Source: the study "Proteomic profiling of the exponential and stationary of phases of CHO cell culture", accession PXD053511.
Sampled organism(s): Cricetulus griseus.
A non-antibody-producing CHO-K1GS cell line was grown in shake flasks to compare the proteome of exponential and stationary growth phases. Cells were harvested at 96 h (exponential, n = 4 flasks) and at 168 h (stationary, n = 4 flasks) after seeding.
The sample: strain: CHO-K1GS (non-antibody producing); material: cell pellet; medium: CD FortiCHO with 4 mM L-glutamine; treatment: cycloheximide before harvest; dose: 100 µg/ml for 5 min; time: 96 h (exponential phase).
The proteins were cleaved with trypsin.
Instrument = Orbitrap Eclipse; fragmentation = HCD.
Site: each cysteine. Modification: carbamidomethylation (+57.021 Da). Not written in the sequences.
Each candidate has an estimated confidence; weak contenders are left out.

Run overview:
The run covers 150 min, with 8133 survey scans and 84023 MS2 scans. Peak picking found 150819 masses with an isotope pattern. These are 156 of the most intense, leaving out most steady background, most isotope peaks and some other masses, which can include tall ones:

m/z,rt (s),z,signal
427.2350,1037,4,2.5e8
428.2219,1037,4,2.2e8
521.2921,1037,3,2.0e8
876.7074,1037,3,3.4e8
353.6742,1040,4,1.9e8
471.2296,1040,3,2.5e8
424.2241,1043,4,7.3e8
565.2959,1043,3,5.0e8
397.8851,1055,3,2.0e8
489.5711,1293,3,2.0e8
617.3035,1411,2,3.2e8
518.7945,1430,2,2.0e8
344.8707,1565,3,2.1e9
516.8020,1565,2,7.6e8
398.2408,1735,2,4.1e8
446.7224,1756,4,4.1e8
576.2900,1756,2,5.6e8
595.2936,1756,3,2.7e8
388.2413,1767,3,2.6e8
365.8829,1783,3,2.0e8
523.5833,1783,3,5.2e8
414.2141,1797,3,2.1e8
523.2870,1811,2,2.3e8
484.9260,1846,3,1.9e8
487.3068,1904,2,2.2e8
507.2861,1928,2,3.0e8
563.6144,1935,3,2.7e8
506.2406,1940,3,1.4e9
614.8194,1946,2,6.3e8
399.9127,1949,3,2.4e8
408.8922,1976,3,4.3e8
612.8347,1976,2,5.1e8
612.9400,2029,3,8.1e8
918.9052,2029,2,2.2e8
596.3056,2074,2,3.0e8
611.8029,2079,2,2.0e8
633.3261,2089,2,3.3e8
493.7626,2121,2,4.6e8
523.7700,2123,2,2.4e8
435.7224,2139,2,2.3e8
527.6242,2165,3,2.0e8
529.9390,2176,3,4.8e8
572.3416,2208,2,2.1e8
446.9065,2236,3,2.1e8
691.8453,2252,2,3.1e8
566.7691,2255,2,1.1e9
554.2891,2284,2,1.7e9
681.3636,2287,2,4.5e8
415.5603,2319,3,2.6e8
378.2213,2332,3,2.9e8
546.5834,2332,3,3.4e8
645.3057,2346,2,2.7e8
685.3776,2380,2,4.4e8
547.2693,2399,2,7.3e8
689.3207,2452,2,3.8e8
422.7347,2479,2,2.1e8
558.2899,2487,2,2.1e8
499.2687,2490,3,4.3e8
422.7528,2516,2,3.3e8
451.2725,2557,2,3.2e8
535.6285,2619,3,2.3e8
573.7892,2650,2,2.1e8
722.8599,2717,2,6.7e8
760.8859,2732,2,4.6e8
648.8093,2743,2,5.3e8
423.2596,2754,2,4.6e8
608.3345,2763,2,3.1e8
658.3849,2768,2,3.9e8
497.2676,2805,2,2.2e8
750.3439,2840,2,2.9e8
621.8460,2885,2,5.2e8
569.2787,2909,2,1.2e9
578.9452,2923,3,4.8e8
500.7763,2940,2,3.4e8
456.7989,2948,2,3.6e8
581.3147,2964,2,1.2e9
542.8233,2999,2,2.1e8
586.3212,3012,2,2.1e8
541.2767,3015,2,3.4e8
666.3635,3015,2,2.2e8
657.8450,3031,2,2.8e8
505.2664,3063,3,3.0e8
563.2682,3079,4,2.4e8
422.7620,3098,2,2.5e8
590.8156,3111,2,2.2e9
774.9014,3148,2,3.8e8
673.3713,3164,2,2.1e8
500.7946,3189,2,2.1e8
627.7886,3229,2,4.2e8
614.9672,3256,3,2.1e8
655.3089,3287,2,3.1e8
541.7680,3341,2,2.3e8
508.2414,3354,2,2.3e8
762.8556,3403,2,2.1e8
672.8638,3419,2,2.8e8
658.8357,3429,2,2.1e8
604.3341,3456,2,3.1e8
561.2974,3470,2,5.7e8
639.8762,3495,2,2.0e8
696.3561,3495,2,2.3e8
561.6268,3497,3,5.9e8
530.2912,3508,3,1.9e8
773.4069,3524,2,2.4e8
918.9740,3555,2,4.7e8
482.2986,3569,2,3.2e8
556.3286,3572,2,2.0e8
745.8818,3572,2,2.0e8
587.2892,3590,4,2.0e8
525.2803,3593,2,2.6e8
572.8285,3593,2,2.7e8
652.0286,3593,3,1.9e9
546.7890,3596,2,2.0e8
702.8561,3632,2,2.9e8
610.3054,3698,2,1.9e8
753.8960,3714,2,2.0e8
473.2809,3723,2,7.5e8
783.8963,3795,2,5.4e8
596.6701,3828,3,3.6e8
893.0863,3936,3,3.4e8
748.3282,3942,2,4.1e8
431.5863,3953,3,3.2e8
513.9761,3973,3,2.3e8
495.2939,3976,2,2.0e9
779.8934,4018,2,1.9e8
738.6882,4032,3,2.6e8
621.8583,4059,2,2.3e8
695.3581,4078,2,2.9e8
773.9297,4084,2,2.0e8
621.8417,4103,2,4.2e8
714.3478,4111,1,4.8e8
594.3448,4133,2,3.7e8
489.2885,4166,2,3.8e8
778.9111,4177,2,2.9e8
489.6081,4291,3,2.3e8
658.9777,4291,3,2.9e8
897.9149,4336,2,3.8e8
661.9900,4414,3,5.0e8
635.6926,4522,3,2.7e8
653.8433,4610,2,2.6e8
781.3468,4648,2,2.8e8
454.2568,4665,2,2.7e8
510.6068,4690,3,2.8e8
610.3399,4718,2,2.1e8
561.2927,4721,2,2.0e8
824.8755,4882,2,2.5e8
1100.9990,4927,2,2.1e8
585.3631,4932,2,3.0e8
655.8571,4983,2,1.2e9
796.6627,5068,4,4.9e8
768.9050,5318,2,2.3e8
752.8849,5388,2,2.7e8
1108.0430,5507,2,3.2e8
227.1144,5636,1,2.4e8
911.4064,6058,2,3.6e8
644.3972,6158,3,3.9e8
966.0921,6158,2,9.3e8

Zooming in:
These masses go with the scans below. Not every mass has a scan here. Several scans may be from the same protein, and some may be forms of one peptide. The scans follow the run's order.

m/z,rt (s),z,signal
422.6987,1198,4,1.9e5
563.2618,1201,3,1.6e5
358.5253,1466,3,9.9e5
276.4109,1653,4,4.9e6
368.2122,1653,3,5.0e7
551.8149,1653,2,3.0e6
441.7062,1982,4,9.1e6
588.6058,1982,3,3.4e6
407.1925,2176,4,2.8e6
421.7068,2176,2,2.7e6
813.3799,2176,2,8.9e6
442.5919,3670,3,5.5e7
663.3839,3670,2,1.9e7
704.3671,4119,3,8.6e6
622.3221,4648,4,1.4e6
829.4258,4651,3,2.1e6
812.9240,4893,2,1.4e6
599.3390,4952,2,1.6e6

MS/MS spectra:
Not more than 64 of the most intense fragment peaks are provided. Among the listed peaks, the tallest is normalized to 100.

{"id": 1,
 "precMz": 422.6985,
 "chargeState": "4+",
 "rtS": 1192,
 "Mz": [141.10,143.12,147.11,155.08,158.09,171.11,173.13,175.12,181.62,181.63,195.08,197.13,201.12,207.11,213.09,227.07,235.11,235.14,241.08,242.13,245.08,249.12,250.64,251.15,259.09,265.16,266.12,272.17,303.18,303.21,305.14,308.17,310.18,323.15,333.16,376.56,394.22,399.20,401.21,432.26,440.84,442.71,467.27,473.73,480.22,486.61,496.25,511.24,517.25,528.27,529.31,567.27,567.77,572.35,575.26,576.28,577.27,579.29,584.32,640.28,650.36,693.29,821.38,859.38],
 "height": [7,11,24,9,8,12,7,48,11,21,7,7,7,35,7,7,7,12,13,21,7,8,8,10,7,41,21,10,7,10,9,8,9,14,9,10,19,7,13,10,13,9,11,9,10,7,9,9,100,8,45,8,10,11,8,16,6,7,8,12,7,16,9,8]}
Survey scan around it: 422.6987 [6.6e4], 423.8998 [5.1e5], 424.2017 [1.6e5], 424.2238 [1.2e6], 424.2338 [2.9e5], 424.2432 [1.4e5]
Best match: QRGWEEEEDPERK
Confidence: probable, 90%
Peak annotations:
| m/z | ion |
|---|---|
| 147.11 | y1 |
| 265.16 | y4²⁺ |
| 303.21 | y2 |
| 432.26 | y3 |
| 442.71 | y7-H2O²⁺ |
| 511.24 | b4-NH3 |
| 528.27 | b4 |
| 529.31 | y4 |
| 640.28 | b5-NH3 |
| 693.29 | b11²⁺ |

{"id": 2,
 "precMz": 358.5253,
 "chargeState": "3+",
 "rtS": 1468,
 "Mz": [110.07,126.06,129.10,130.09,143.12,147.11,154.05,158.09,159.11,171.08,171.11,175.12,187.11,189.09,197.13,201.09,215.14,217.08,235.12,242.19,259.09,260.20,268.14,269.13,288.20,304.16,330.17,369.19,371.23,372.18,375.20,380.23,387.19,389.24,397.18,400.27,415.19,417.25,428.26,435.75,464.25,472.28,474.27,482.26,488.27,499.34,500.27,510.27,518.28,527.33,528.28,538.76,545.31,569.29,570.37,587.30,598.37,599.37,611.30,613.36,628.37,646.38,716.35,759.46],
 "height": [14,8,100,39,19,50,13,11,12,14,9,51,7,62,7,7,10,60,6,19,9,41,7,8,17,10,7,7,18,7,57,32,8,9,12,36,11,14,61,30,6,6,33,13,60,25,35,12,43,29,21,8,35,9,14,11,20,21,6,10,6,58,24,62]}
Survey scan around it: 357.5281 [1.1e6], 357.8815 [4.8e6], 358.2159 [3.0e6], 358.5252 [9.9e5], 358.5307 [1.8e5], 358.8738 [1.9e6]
Best match: ERELEEIR
Confidence: probable, 90%
Peak annotations:
| m/z | ion |
|---|---|
| 158.09 | y1-NH3 |
| 175.12 | y1 |
| 268.14 | b2-H2O |
| 269.13 | b2-NH3 |
| 288.20 | y2 |
| 397.18 | b3-H2O |
| 415.19 | b3 |
| 417.25 | y3 |
| 464.25 | y7-NH3²⁺ |
| 510.27 | b4-H2O |
| 528.28 | b4 |
Likely co-fragmented peptide: RISAVAVAER, 3+, precursor 357.88. Ions: y2 304.16, y3 375.20, b4 428.26, y4 474.27, b5 527.33, y5 545.31, b6 598.37

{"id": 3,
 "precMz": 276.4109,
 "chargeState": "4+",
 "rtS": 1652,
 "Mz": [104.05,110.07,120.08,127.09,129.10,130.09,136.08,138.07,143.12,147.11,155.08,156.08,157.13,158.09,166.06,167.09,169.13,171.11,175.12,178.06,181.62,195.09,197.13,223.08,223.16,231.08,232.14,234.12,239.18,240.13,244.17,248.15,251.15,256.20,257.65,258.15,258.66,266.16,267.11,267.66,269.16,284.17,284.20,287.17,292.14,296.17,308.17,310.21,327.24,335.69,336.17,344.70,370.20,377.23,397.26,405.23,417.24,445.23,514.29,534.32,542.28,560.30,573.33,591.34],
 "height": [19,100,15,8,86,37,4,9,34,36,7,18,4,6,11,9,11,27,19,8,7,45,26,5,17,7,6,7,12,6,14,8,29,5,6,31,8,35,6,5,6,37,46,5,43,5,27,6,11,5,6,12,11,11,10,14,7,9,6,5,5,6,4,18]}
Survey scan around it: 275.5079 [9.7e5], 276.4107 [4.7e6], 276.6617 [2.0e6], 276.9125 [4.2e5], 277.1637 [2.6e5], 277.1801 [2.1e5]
Best match: IGIMPGHIHK
Confidence: confident, 99%
Peak annotations:
| m/z | ion |
|---|---|
| 104.05 | imm M |
| 110.07 | imm H |
| 129.10 | y1-H2O |
| 130.09 | y1-NH3 |
| 143.12 | a2 |
| 147.11 | y1 |
| 171.11 | b2 |
| 256.20 | a3 |
| 266.16 | y2-H2O |
| 267.66 | y4²⁺ |
| 284.17 | y2 |
| 284.20 | b3 |
| 292.14 | int PGH |
| 296.17 | y5²⁺ |
| 308.17 | int GHI |
| 344.70 | y6²⁺ |
| 397.26 | y3 |
| 405.23 | int PGHI |
| 445.23 | int GHIH |
| 534.32 | y4 |
| 542.28 | int PGHIH |
| 591.34 | y5 |

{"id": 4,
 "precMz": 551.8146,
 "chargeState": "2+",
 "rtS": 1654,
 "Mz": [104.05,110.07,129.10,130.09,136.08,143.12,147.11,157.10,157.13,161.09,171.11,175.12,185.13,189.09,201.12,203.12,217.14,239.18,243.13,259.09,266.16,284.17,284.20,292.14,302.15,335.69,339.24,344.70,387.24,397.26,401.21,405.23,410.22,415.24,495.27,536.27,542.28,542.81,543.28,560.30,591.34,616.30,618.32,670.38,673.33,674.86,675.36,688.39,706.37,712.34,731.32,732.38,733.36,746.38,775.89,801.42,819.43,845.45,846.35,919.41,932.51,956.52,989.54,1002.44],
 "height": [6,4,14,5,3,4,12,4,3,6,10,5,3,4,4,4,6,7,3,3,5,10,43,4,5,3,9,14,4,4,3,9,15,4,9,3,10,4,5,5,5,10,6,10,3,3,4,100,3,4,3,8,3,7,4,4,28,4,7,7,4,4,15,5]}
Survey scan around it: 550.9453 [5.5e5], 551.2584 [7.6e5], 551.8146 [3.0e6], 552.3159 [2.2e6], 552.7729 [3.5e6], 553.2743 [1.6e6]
The same neutral mass as scan 3, at another charge and at about the same time. Recurring here: that scan's b2, b3, y1, y2, y3, y5 and y6²⁺.
Best match: IGIMPGHIHK
Confidence: confident, 99%
Peak annotations:
| m/z | ion |
|---|---|
| 104.05 | imm M |
| 110.07 | imm H |
| 129.10 | y1-H2O |
| 130.09 | y1-NH3 |
| 143.12 | a2 |
| 147.11 | y1 |
| 171.11 | b2 |
| 266.16 | y2-H2O |
| 284.17 | y2 |
| 284.20 | b3 |
| 292.14 | int PGH |
| 302.15 | int GIM |
| 344.70 | y6²⁺ |
| 387.24 | a4 |
| 397.26 | y3 |
| 405.23 | int PGHI |
| 410.22 | y7²⁺ |
| 415.24 | b4 |
| 495.27 | y9²⁺ |
| 542.28 | int PGHIH |
| 542.81 | precursor-H2O²⁺ |
| 591.34 | y5 |
| 688.39 | y6 |
| 706.37 | b7 |
| 819.43 | y7 |
| 932.51 | y8 |
| 956.52 | b9 |
| 989.54 | y9 |

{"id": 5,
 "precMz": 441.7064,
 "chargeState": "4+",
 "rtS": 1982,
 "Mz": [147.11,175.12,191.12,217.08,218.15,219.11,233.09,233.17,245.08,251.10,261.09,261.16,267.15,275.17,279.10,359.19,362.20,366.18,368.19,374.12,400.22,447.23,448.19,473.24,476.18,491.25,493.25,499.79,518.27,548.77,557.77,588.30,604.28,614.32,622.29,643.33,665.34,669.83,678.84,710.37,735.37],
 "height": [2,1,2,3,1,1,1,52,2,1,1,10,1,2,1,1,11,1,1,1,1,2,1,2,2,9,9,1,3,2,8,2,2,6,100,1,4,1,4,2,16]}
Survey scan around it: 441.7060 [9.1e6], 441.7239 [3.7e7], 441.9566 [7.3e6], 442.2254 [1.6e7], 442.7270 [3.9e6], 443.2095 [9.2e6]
Best match: YDEELEGERPHSFR
Confidence: probable, 90%
Peak annotations:
| m/z | ion |
|---|---|
| 175.12 | y1 |
| 251.10 | a2 |
| 261.09 | b2-H2O |
| 267.15 | y6³⁺ |
| 279.10 | b2 |
| 400.22 | y6²⁺ |
| 493.25 | y8²⁺ |
| 548.77 | y9-H2O²⁺ |
| 557.77 | y9²⁺ |
| 614.32 | y10²⁺ |
| 643.33 | y5 |
| 669.83 | y11-H2O²⁺ |
| 678.84 | y11²⁺ |
Likely co-fragmented peptide: FIMESGAK, 2+, precursor 441.72. Ions: y1 147.11, y2 218.15, b2 261.16, y3 275.17, y4 362.20, y5 491.25, y6 622.29, y7 735.37

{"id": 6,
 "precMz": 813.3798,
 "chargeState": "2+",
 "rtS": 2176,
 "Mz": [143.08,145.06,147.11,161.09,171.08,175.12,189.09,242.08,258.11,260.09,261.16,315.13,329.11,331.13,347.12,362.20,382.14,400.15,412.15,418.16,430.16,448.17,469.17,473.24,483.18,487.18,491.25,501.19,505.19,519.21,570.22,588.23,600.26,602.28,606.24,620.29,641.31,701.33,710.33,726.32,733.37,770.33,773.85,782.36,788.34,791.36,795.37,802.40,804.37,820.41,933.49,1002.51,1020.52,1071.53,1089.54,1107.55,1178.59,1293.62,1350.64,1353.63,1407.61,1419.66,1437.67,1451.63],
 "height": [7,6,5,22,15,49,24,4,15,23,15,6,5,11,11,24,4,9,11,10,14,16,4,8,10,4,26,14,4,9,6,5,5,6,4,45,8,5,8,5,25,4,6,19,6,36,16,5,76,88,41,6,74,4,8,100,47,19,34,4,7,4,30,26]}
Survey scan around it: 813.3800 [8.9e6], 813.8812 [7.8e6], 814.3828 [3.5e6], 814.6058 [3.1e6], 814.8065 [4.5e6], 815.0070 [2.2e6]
Best match: TSSGDASSLSIEETNK
Confidence: confident, 99%
Peak annotations:
| m/z | ion |
|---|---|
| 145.06 | int SG |
| 147.11 | y1 |
| 161.09 | a2 |
| 171.08 | b2-H2O |
| 189.09 | b2 |
| 242.08 | int SGD-H2O |
| 258.11 | b3-H2O |
| 260.09 | int SGD |
| 261.16 | y2 |
| 315.13 | b4-H2O |
| 331.13 | int SGDA |
| 347.12 | int SSGD |
| 362.20 | y3 |
| 430.16 | b5-H2O |
| 448.17 | b5 |
| 473.24 | y4-H2O |
| 491.25 | y4 |
| 501.19 | b6-H2O |
| 519.21 | b6 |
| 588.23 | b7-H2O |
| 602.28 | y5-H2O |
| 606.24 | b7 |
| 620.29 | y5 |
| 710.33 | y14-H2O²⁺ |
| 733.37 | y6 |
| 788.34 | b9-H2O |
| 802.40 | y7-H2O |
| 804.37 | precursor-H2O²⁺ |
| 820.41 | y7 |
| 933.49 | y8 |
| 1002.51 | y9-H2O |
| 1020.52 | y9 |
| 1089.54 | y10-H2O |
| 1107.55 | y10 |
| 1178.59 | y11 |
| 1293.62 | y12 |
| 1350.64 | y13 |
| 1419.66 | y14-H2O |
| 1437.67 | y14 |

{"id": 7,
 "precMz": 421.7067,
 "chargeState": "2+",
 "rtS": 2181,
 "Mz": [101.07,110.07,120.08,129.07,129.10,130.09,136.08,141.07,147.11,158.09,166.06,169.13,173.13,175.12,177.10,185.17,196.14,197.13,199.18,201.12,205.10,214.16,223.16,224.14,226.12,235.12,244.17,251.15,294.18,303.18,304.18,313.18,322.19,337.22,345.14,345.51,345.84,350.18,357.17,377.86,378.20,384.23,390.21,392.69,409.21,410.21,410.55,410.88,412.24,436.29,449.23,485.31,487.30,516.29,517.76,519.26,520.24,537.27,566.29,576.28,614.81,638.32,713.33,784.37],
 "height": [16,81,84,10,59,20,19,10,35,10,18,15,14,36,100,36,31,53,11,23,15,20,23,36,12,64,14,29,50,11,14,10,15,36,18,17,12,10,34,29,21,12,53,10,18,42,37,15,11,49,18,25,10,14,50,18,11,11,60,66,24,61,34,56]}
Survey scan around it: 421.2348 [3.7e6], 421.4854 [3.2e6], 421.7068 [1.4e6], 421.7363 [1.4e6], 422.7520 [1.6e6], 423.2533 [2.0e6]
Best match: GFTQDFK
Confidence: confident, 99%
Peak annotations:
| m/z | ion |
|---|---|
| 101.07 | imm Q |
| 120.08 | imm F |
| 129.10 | y1-H2O |
| 130.09 | y1-NH3 |
| 147.11 | y1 |
| 177.10 | a2 |
| 205.10 | b2 |
| 294.18 | y2 |
| 345.14 | int TQD |
| 409.21 | y3 |
| 519.26 | y4-H2O |
| 520.24 | y4-NH3 |
| 537.27 | y4 |
| 638.32 | y5 |
Likely co-fragmented peptide: QLIVPPHLAHGESGAR, 4+, precursor 421.24. Ions: y1 175.12, y3 303.18, y4 390.21, y6 576.28, y7 713.33, y8 784.37

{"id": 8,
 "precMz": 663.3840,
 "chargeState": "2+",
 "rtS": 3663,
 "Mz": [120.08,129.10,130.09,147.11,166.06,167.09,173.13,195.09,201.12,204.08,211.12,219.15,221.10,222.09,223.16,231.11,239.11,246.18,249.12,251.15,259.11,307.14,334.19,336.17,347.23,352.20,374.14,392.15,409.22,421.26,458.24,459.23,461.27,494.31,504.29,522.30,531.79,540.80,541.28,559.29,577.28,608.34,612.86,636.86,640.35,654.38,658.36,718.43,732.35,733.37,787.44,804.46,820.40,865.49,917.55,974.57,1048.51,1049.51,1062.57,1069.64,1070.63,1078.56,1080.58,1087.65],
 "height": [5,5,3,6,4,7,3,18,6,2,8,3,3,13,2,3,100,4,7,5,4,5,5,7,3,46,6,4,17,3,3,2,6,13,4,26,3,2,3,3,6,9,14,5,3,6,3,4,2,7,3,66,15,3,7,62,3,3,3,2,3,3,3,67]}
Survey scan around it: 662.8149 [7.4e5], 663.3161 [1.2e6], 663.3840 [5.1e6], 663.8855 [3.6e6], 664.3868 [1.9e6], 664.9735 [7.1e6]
Best match: THLGLPVFNTVK
Confidence: confident, 99%
Peak annotations:
| m/z | ion |
|---|---|
| 120.08 | imm F |
| 129.10 | y1-H2O |
| 130.09 | y1-NH3 |
| 147.11 | y1 |
| 173.13 | int TV-CO |
| 201.12 | int TV |
| 211.12 | a2 |
| 221.10 | b2-H2O |
| 223.16 | int HL-CO |
| 239.11 | b2 |
| 246.18 | y2 |
| 251.15 | int HL |
| 334.19 | b3-H2O |
| 347.23 | y3 |
| 352.20 | b3 |
| 409.22 | b4 |
| 421.26 | int HLGL |
| 458.24 | int PVFN |
| 461.27 | y4 |
| 494.31 | a5 |
| 504.29 | b5-H2O |
| 522.30 | b5 |
| 531.79 | b10-H2O²⁺ |
| 540.80 | b10²⁺ |
| 559.29 | int PVFNT |
| 608.34 | y5 |
| 612.86 | y11²⁺ |
| 654.38 | precursor-H2O²⁺ |
| 658.36 | int PVFNTV |
| 718.43 | b7 |
| 787.44 | y7-NH3 |
| 804.46 | y7 |
| 865.49 | b8 |
| 917.55 | y8 |
| 974.57 | y9 |
| 1062.57 | b10-H2O |
| 1069.64 | y10-H2O |
| 1070.63 | y10-NH3 |
| 1080.58 | b10 |
| 1087.65 | y10 |
Likely co-fragmented peptide: EFDISGVGNVCK, 2+, precursor 662.82. Ions: y2 307.14, b3 392.15, y5 577.28, y7 733.37, y8 820.40, y10 1048.51

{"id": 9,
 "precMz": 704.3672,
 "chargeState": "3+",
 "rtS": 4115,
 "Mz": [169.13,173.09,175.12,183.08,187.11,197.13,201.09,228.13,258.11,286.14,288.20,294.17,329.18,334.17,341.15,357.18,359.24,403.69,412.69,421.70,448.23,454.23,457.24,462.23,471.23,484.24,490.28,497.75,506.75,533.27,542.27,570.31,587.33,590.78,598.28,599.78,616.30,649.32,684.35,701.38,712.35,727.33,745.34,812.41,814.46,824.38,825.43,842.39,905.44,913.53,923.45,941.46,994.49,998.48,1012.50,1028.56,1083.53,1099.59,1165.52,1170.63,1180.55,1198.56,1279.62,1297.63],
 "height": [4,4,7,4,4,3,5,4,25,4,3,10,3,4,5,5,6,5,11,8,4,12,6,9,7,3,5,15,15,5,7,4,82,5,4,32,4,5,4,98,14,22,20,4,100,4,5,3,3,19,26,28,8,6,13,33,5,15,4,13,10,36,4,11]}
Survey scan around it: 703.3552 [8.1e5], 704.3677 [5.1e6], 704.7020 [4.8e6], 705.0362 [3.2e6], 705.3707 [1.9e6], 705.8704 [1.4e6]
Best match: EAGTKEEPVAADVINPMALR
Confidence: confident, 99%
Peak annotations:
| m/z | ion |
|---|---|
| 169.13 | int PV-CO |
| 173.09 | a2 |
| 175.12 | y1 |
| 183.08 | b2-H2O |
| 197.13 | int PV |
| 201.09 | b2 |
| 228.13 | int IN |
| 258.11 | b3 |
| 286.14 | int ADV |
| 288.20 | y2 |
| 294.17 | y5²⁺ |
| 341.15 | b4-H2O |
| 357.18 | int VAAD |
| 359.24 | y3 |
| 412.69 | b8-H2O²⁺ |
| 421.70 | b8²⁺ |
| 454.23 | int PVAAD |
| 462.23 | b9-H2O²⁺ |
| 471.23 | b9²⁺ |
| 484.24 | int KEEP |
| 490.28 | y4 |
| 497.75 | b10-H2O²⁺ |
| 506.75 | b10²⁺ |
| 533.27 | b11-H2O²⁺ |
| 542.27 | b11²⁺ |
| 570.31 | y5-NH3 |
| 587.33 | y5 |
| 590.78 | b12-H2O²⁺ |
| 598.28 | b6-H2O |
| 599.78 | b12²⁺ |
| 616.30 | b6 |
| 649.32 | b13²⁺ |
| 684.35 | y6-NH3 |
| 701.38 | y6 |
| 727.33 | b7-H2O |
| 745.34 | b7 |
| 814.46 | y7 |
| 824.38 | b8-H2O |
| 842.39 | b8 |
| 913.53 | y8 |
| 923.45 | b9-H2O |
| 941.46 | b9 |
| 994.49 | b10-H2O |
| 1012.50 | b10 |
| 1028.56 | y9 |
| 1083.53 | b11 |
| 1099.59 | y10 |
| 1170.63 | y11 |
| 1180.55 | b12-H2O |
| 1198.56 | b12 |
| 1279.62 | b13-H2O |
| 1297.63 | b13 |

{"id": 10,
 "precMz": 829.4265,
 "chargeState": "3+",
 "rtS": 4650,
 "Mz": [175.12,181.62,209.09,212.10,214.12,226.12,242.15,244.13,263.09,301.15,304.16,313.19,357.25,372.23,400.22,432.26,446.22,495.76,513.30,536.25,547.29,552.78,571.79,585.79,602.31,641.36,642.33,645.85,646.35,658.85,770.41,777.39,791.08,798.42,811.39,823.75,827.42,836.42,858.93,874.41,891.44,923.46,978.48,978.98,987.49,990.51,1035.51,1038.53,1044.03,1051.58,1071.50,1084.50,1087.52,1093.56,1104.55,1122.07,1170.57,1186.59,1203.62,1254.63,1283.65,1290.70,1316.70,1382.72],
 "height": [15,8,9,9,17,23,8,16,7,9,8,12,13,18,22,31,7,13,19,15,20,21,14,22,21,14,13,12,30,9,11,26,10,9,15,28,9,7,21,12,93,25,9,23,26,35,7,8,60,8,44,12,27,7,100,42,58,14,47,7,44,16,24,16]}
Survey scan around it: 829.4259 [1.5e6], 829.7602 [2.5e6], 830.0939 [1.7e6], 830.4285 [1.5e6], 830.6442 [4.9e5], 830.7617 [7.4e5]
Best match: DKGVLQEGEDVLVNVNMVDKER
Confidence: confident, 99%
Peak annotations:
| m/z | ion |
|---|---|
| 175.12 | y1 |
| 214.12 | int VN |
| 226.12 | b2-H2O |
| 242.15 | int LQ |
| 244.13 | b2 |
| 301.15 | b3 |
| 304.16 | y2 |
| 313.19 | int VNV |
| 372.23 | a4 |
| 400.22 | b4 |
| 432.26 | y3 |
| 446.22 | y7²⁺ |
| 495.76 | y8²⁺ |
| 513.30 | b5 |
| 536.25 | b10²⁺ |
| 547.29 | y4 |
| 552.78 | y9²⁺ |
| 585.79 | b11²⁺ |
| 602.31 | y10²⁺ |
| 641.36 | b6 |
| 642.33 | b12²⁺ |
| 646.35 | y5 |
| 658.85 | y11²⁺ |
| 770.41 | b7 |
| 777.39 | y6 |
| 791.08 | y21³⁺ |
| 798.42 | b15²⁺ |
| 823.75 | precursor-NH3³⁺ |
| 858.93 | y15²⁺ |
| 874.41 | y7-NH3 |
| 891.44 | y7 |
| 923.46 | y16²⁺ |
| 978.48 | y17-H2O²⁺ |
| 978.98 | y17-NH3²⁺ |
| 987.49 | y17²⁺ |
| 990.51 | y8 |
| 1035.51 | y18-NH3²⁺ |
| 1044.03 | y18²⁺ |
| 1071.50 | b10 |
| 1087.52 | y9-NH3 |
| 1093.56 | y19²⁺ |
| 1104.55 | y9 |
| 1122.07 | y20²⁺ |
| 1170.57 | b11 |
| 1186.59 | y10-NH3 |
| 1203.62 | y10 |
| 1283.65 | b12 |
| 1316.70 | y11 |
| 1382.72 | b13 |

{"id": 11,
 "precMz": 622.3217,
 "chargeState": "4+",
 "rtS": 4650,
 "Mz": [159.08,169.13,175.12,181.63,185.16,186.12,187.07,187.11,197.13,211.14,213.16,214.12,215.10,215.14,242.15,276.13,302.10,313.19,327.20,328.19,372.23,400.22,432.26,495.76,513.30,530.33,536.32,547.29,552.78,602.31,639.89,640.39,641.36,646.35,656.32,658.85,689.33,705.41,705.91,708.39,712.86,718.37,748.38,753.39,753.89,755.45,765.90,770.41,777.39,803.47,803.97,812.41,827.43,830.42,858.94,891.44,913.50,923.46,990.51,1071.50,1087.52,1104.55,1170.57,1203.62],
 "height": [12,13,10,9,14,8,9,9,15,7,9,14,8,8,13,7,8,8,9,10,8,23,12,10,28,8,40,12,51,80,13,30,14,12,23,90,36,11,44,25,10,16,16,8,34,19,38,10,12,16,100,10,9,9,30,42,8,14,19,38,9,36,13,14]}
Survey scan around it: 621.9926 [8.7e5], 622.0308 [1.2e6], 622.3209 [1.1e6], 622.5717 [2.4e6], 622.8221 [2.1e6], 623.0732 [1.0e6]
The same neutral mass as scan 10, in a different charge state and at about the same time. The peaks in common include scan 10's y8²⁺, y9, y9²⁺, y10, y10²⁺, y11²⁺, y15²⁺ and y16²⁺.
Best match: DKGVLQEGEDVLVNVNMVDKER
Confidence: confident, 99%
Peak annotations:
| m/z | ion |
|---|---|
| 159.08 | int EG-CO |
| 175.12 | y1 |
| 185.16 | int VL-CO |
| 186.12 | int KG |
| 187.07 | int EG |
| 187.11 | int DV-CO |
| 213.16 | int VL |
| 214.12 | int VN |
| 215.10 | int DV |
| 242.15 | int LQ |
| 302.10 | int GED |
| 313.19 | int VNV |
| 327.20 | int LVN |
| 328.19 | int DVL |
| 372.23 | a4 |
| 400.22 | b4 |
| 432.26 | y3 |
| 495.76 | y8²⁺ |
| 513.30 | b5 |
| 547.29 | y4 |
| 552.78 | y9²⁺ |
| 602.31 | y10²⁺ |
| 641.36 | b6 |
| 646.35 | y5 |
| 658.85 | y11²⁺ |
| 708.39 | y12²⁺ |
| 748.38 | y20³⁺ |
| 765.90 | y13²⁺ |
| 770.41 | b7 |
| 777.39 | y6 |
| 827.43 | b8 |
| 830.42 | y14²⁺ |
| 858.94 | y15²⁺ |
| 891.44 | y7 |
| 923.46 | y16²⁺ |
| 990.51 | y8 |
| 1071.50 | b10 |
| 1087.52 | y9-NH3 |
| 1104.55 | y9 |
| 1170.57 | b11 |
| 1203.62 | y10 |

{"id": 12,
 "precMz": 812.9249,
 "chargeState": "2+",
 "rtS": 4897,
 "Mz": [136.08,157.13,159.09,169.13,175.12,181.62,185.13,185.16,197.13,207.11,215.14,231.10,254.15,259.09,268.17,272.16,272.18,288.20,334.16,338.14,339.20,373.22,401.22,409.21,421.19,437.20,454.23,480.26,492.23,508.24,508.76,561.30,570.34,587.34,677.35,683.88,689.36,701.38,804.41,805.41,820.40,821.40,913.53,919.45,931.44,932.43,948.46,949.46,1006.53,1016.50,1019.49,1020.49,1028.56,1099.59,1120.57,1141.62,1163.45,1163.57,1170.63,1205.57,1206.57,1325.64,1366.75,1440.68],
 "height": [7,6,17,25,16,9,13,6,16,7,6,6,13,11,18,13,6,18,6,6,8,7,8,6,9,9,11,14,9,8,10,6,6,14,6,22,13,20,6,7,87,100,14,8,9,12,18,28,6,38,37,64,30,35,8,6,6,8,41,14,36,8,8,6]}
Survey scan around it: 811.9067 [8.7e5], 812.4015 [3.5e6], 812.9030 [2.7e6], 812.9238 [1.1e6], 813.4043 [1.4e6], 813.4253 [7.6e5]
Against scan 9, this peptide measures about 486.24 Da lighter. Shared peaks include that scan's y1, y2, y5, y6, y8, y9, y10 and y11. Moved by the same mass: scan 9's b7 to 259.09 (b2 here).
Best match: EEPVAADVINPMALR
Confidence: confident, 99%
Peak annotations:
| m/z | ion |
|---|---|
| 175.12 | y1 |
| 231.10 | a2 |
| 259.09 | b2 |
| 268.17 | int PVA |
| 288.20 | y2 |
| 338.14 | b3-H2O |
| 339.20 | int PVAA |
| 437.20 | b4-H2O |
| 454.23 | int PVAAD |
| 508.24 | b5-H2O |
| 587.34 | y5 |
| 683.88 | y13²⁺ |
| 701.38 | y6 |
| 804.41 | precursor-NH3²⁺ |
| 913.53 | y8 |
| 1020.49 | b10-H2O |
| 1028.56 | y9 |
| 1099.59 | y10 |
| 1170.63 | y11 |
| 1366.75 | y13 |
Likely co-fragmented peptide: LASFWAQPQDAFSR, 2+, precursor 812.40. Ions: b2 185.13, b3 272.16, y4 480.26, y7 820.40, y8 948.46, y9 1019.49, y10 1205.57

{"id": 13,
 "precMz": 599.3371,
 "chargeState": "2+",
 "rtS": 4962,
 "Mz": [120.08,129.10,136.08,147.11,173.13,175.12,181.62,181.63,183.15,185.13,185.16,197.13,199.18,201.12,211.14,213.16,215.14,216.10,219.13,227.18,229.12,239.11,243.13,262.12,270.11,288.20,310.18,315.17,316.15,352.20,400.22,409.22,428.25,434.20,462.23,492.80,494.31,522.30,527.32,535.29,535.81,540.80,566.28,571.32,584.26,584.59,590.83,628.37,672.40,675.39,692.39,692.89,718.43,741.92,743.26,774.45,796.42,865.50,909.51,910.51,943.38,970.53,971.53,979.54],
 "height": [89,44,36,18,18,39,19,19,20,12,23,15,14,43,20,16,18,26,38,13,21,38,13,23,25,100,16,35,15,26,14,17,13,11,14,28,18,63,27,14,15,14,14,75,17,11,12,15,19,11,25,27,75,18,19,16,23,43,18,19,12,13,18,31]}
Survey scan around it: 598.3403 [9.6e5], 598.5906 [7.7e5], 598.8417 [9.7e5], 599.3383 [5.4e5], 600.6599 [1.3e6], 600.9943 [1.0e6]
Relative to scan 8, the neutral mass is about 128.09 Da lighter. The peaks in common include scan 8's b2, b3, b4, b5, b7, b8 and b10²⁺. Moved by the same mass: scan 8's y3 to 219.13 (y2 here).
Best match: THLGLPVFNTV
Confidence: confident, 99%
Peak annotations:
| m/z | ion |
|---|---|
| 120.08 | imm F |
| 201.12 | y2-H2O |
| 219.13 | y2 |
| 239.11 | b2 |
| 310.18 | b6²⁺ |
| 315.17 | y3-H2O |
| 316.15 | y3-NH3 |
| 352.20 | b3 |
| 409.22 | b4 |
| 462.23 | y4-H2O |
| 494.31 | a5 |
| 522.30 | b5 |
| 540.80 | b10²⁺ |
| 718.43 | b7 |
| 865.50 | b8 |
| 979.54 | b9 |

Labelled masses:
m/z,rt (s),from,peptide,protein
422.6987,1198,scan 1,QRGWEEEEDPERK,Sart1
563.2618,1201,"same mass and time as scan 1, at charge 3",QRGWEEEEDPERK,Sart1
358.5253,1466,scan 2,ERELEEIR,Sart1
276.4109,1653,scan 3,IGIMPGHIHK,Suclg1
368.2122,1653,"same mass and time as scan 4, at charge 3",IGIMPGHIHK,Suclg1
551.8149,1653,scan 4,IGIMPGHIHK,Suclg1
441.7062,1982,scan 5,YDEELEGERPHSFR,Sart1
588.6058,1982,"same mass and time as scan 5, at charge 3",YDEELEGERPHSFR,Sart1
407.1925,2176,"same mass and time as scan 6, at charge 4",TSSGDASSLSIEETNK,Sart1
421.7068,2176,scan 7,GFTQDFK,Sart1
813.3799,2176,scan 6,TSSGDASSLSIEETNK,Sart1
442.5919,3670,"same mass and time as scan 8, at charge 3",THLGLPVFNTVK,Suclg1
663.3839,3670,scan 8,THLGLPVFNTVK,Suclg1
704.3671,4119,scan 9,EAGTKEEPVAADVINPMALR,Sart1
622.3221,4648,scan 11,DKGVLQEGEDVLVNVNMVDKER,Sart1
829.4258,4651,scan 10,DKGVLQEGEDVLVNVNMVDKER,Sart1
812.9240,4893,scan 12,EEPVAADVINPMALR,Sart1
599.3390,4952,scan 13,THLGLPVFNTV,Suclg1

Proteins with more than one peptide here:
- Scans 1, 2, 5, 6, 7, 9, 10, 11 and 12: 8 peptides of Squamous cell carcinoma antigen recognized by T cells 1 (Sart1, A0A8C2MUT3). These scans cover residues 110-125, 143-162, 278-299, 337-350, 362-369, 543-555 and 700-706 of its 807 residues.
- Scans 3, 4, 8 and 13: 3 peptides of Succinate--CoA ligase [ADP/GDP-forming] subunit alpha, mitochondrial (Suclg1, A0A8C2LLF2). These scans cover residues 94-105 and 183-192 of its 346 residues.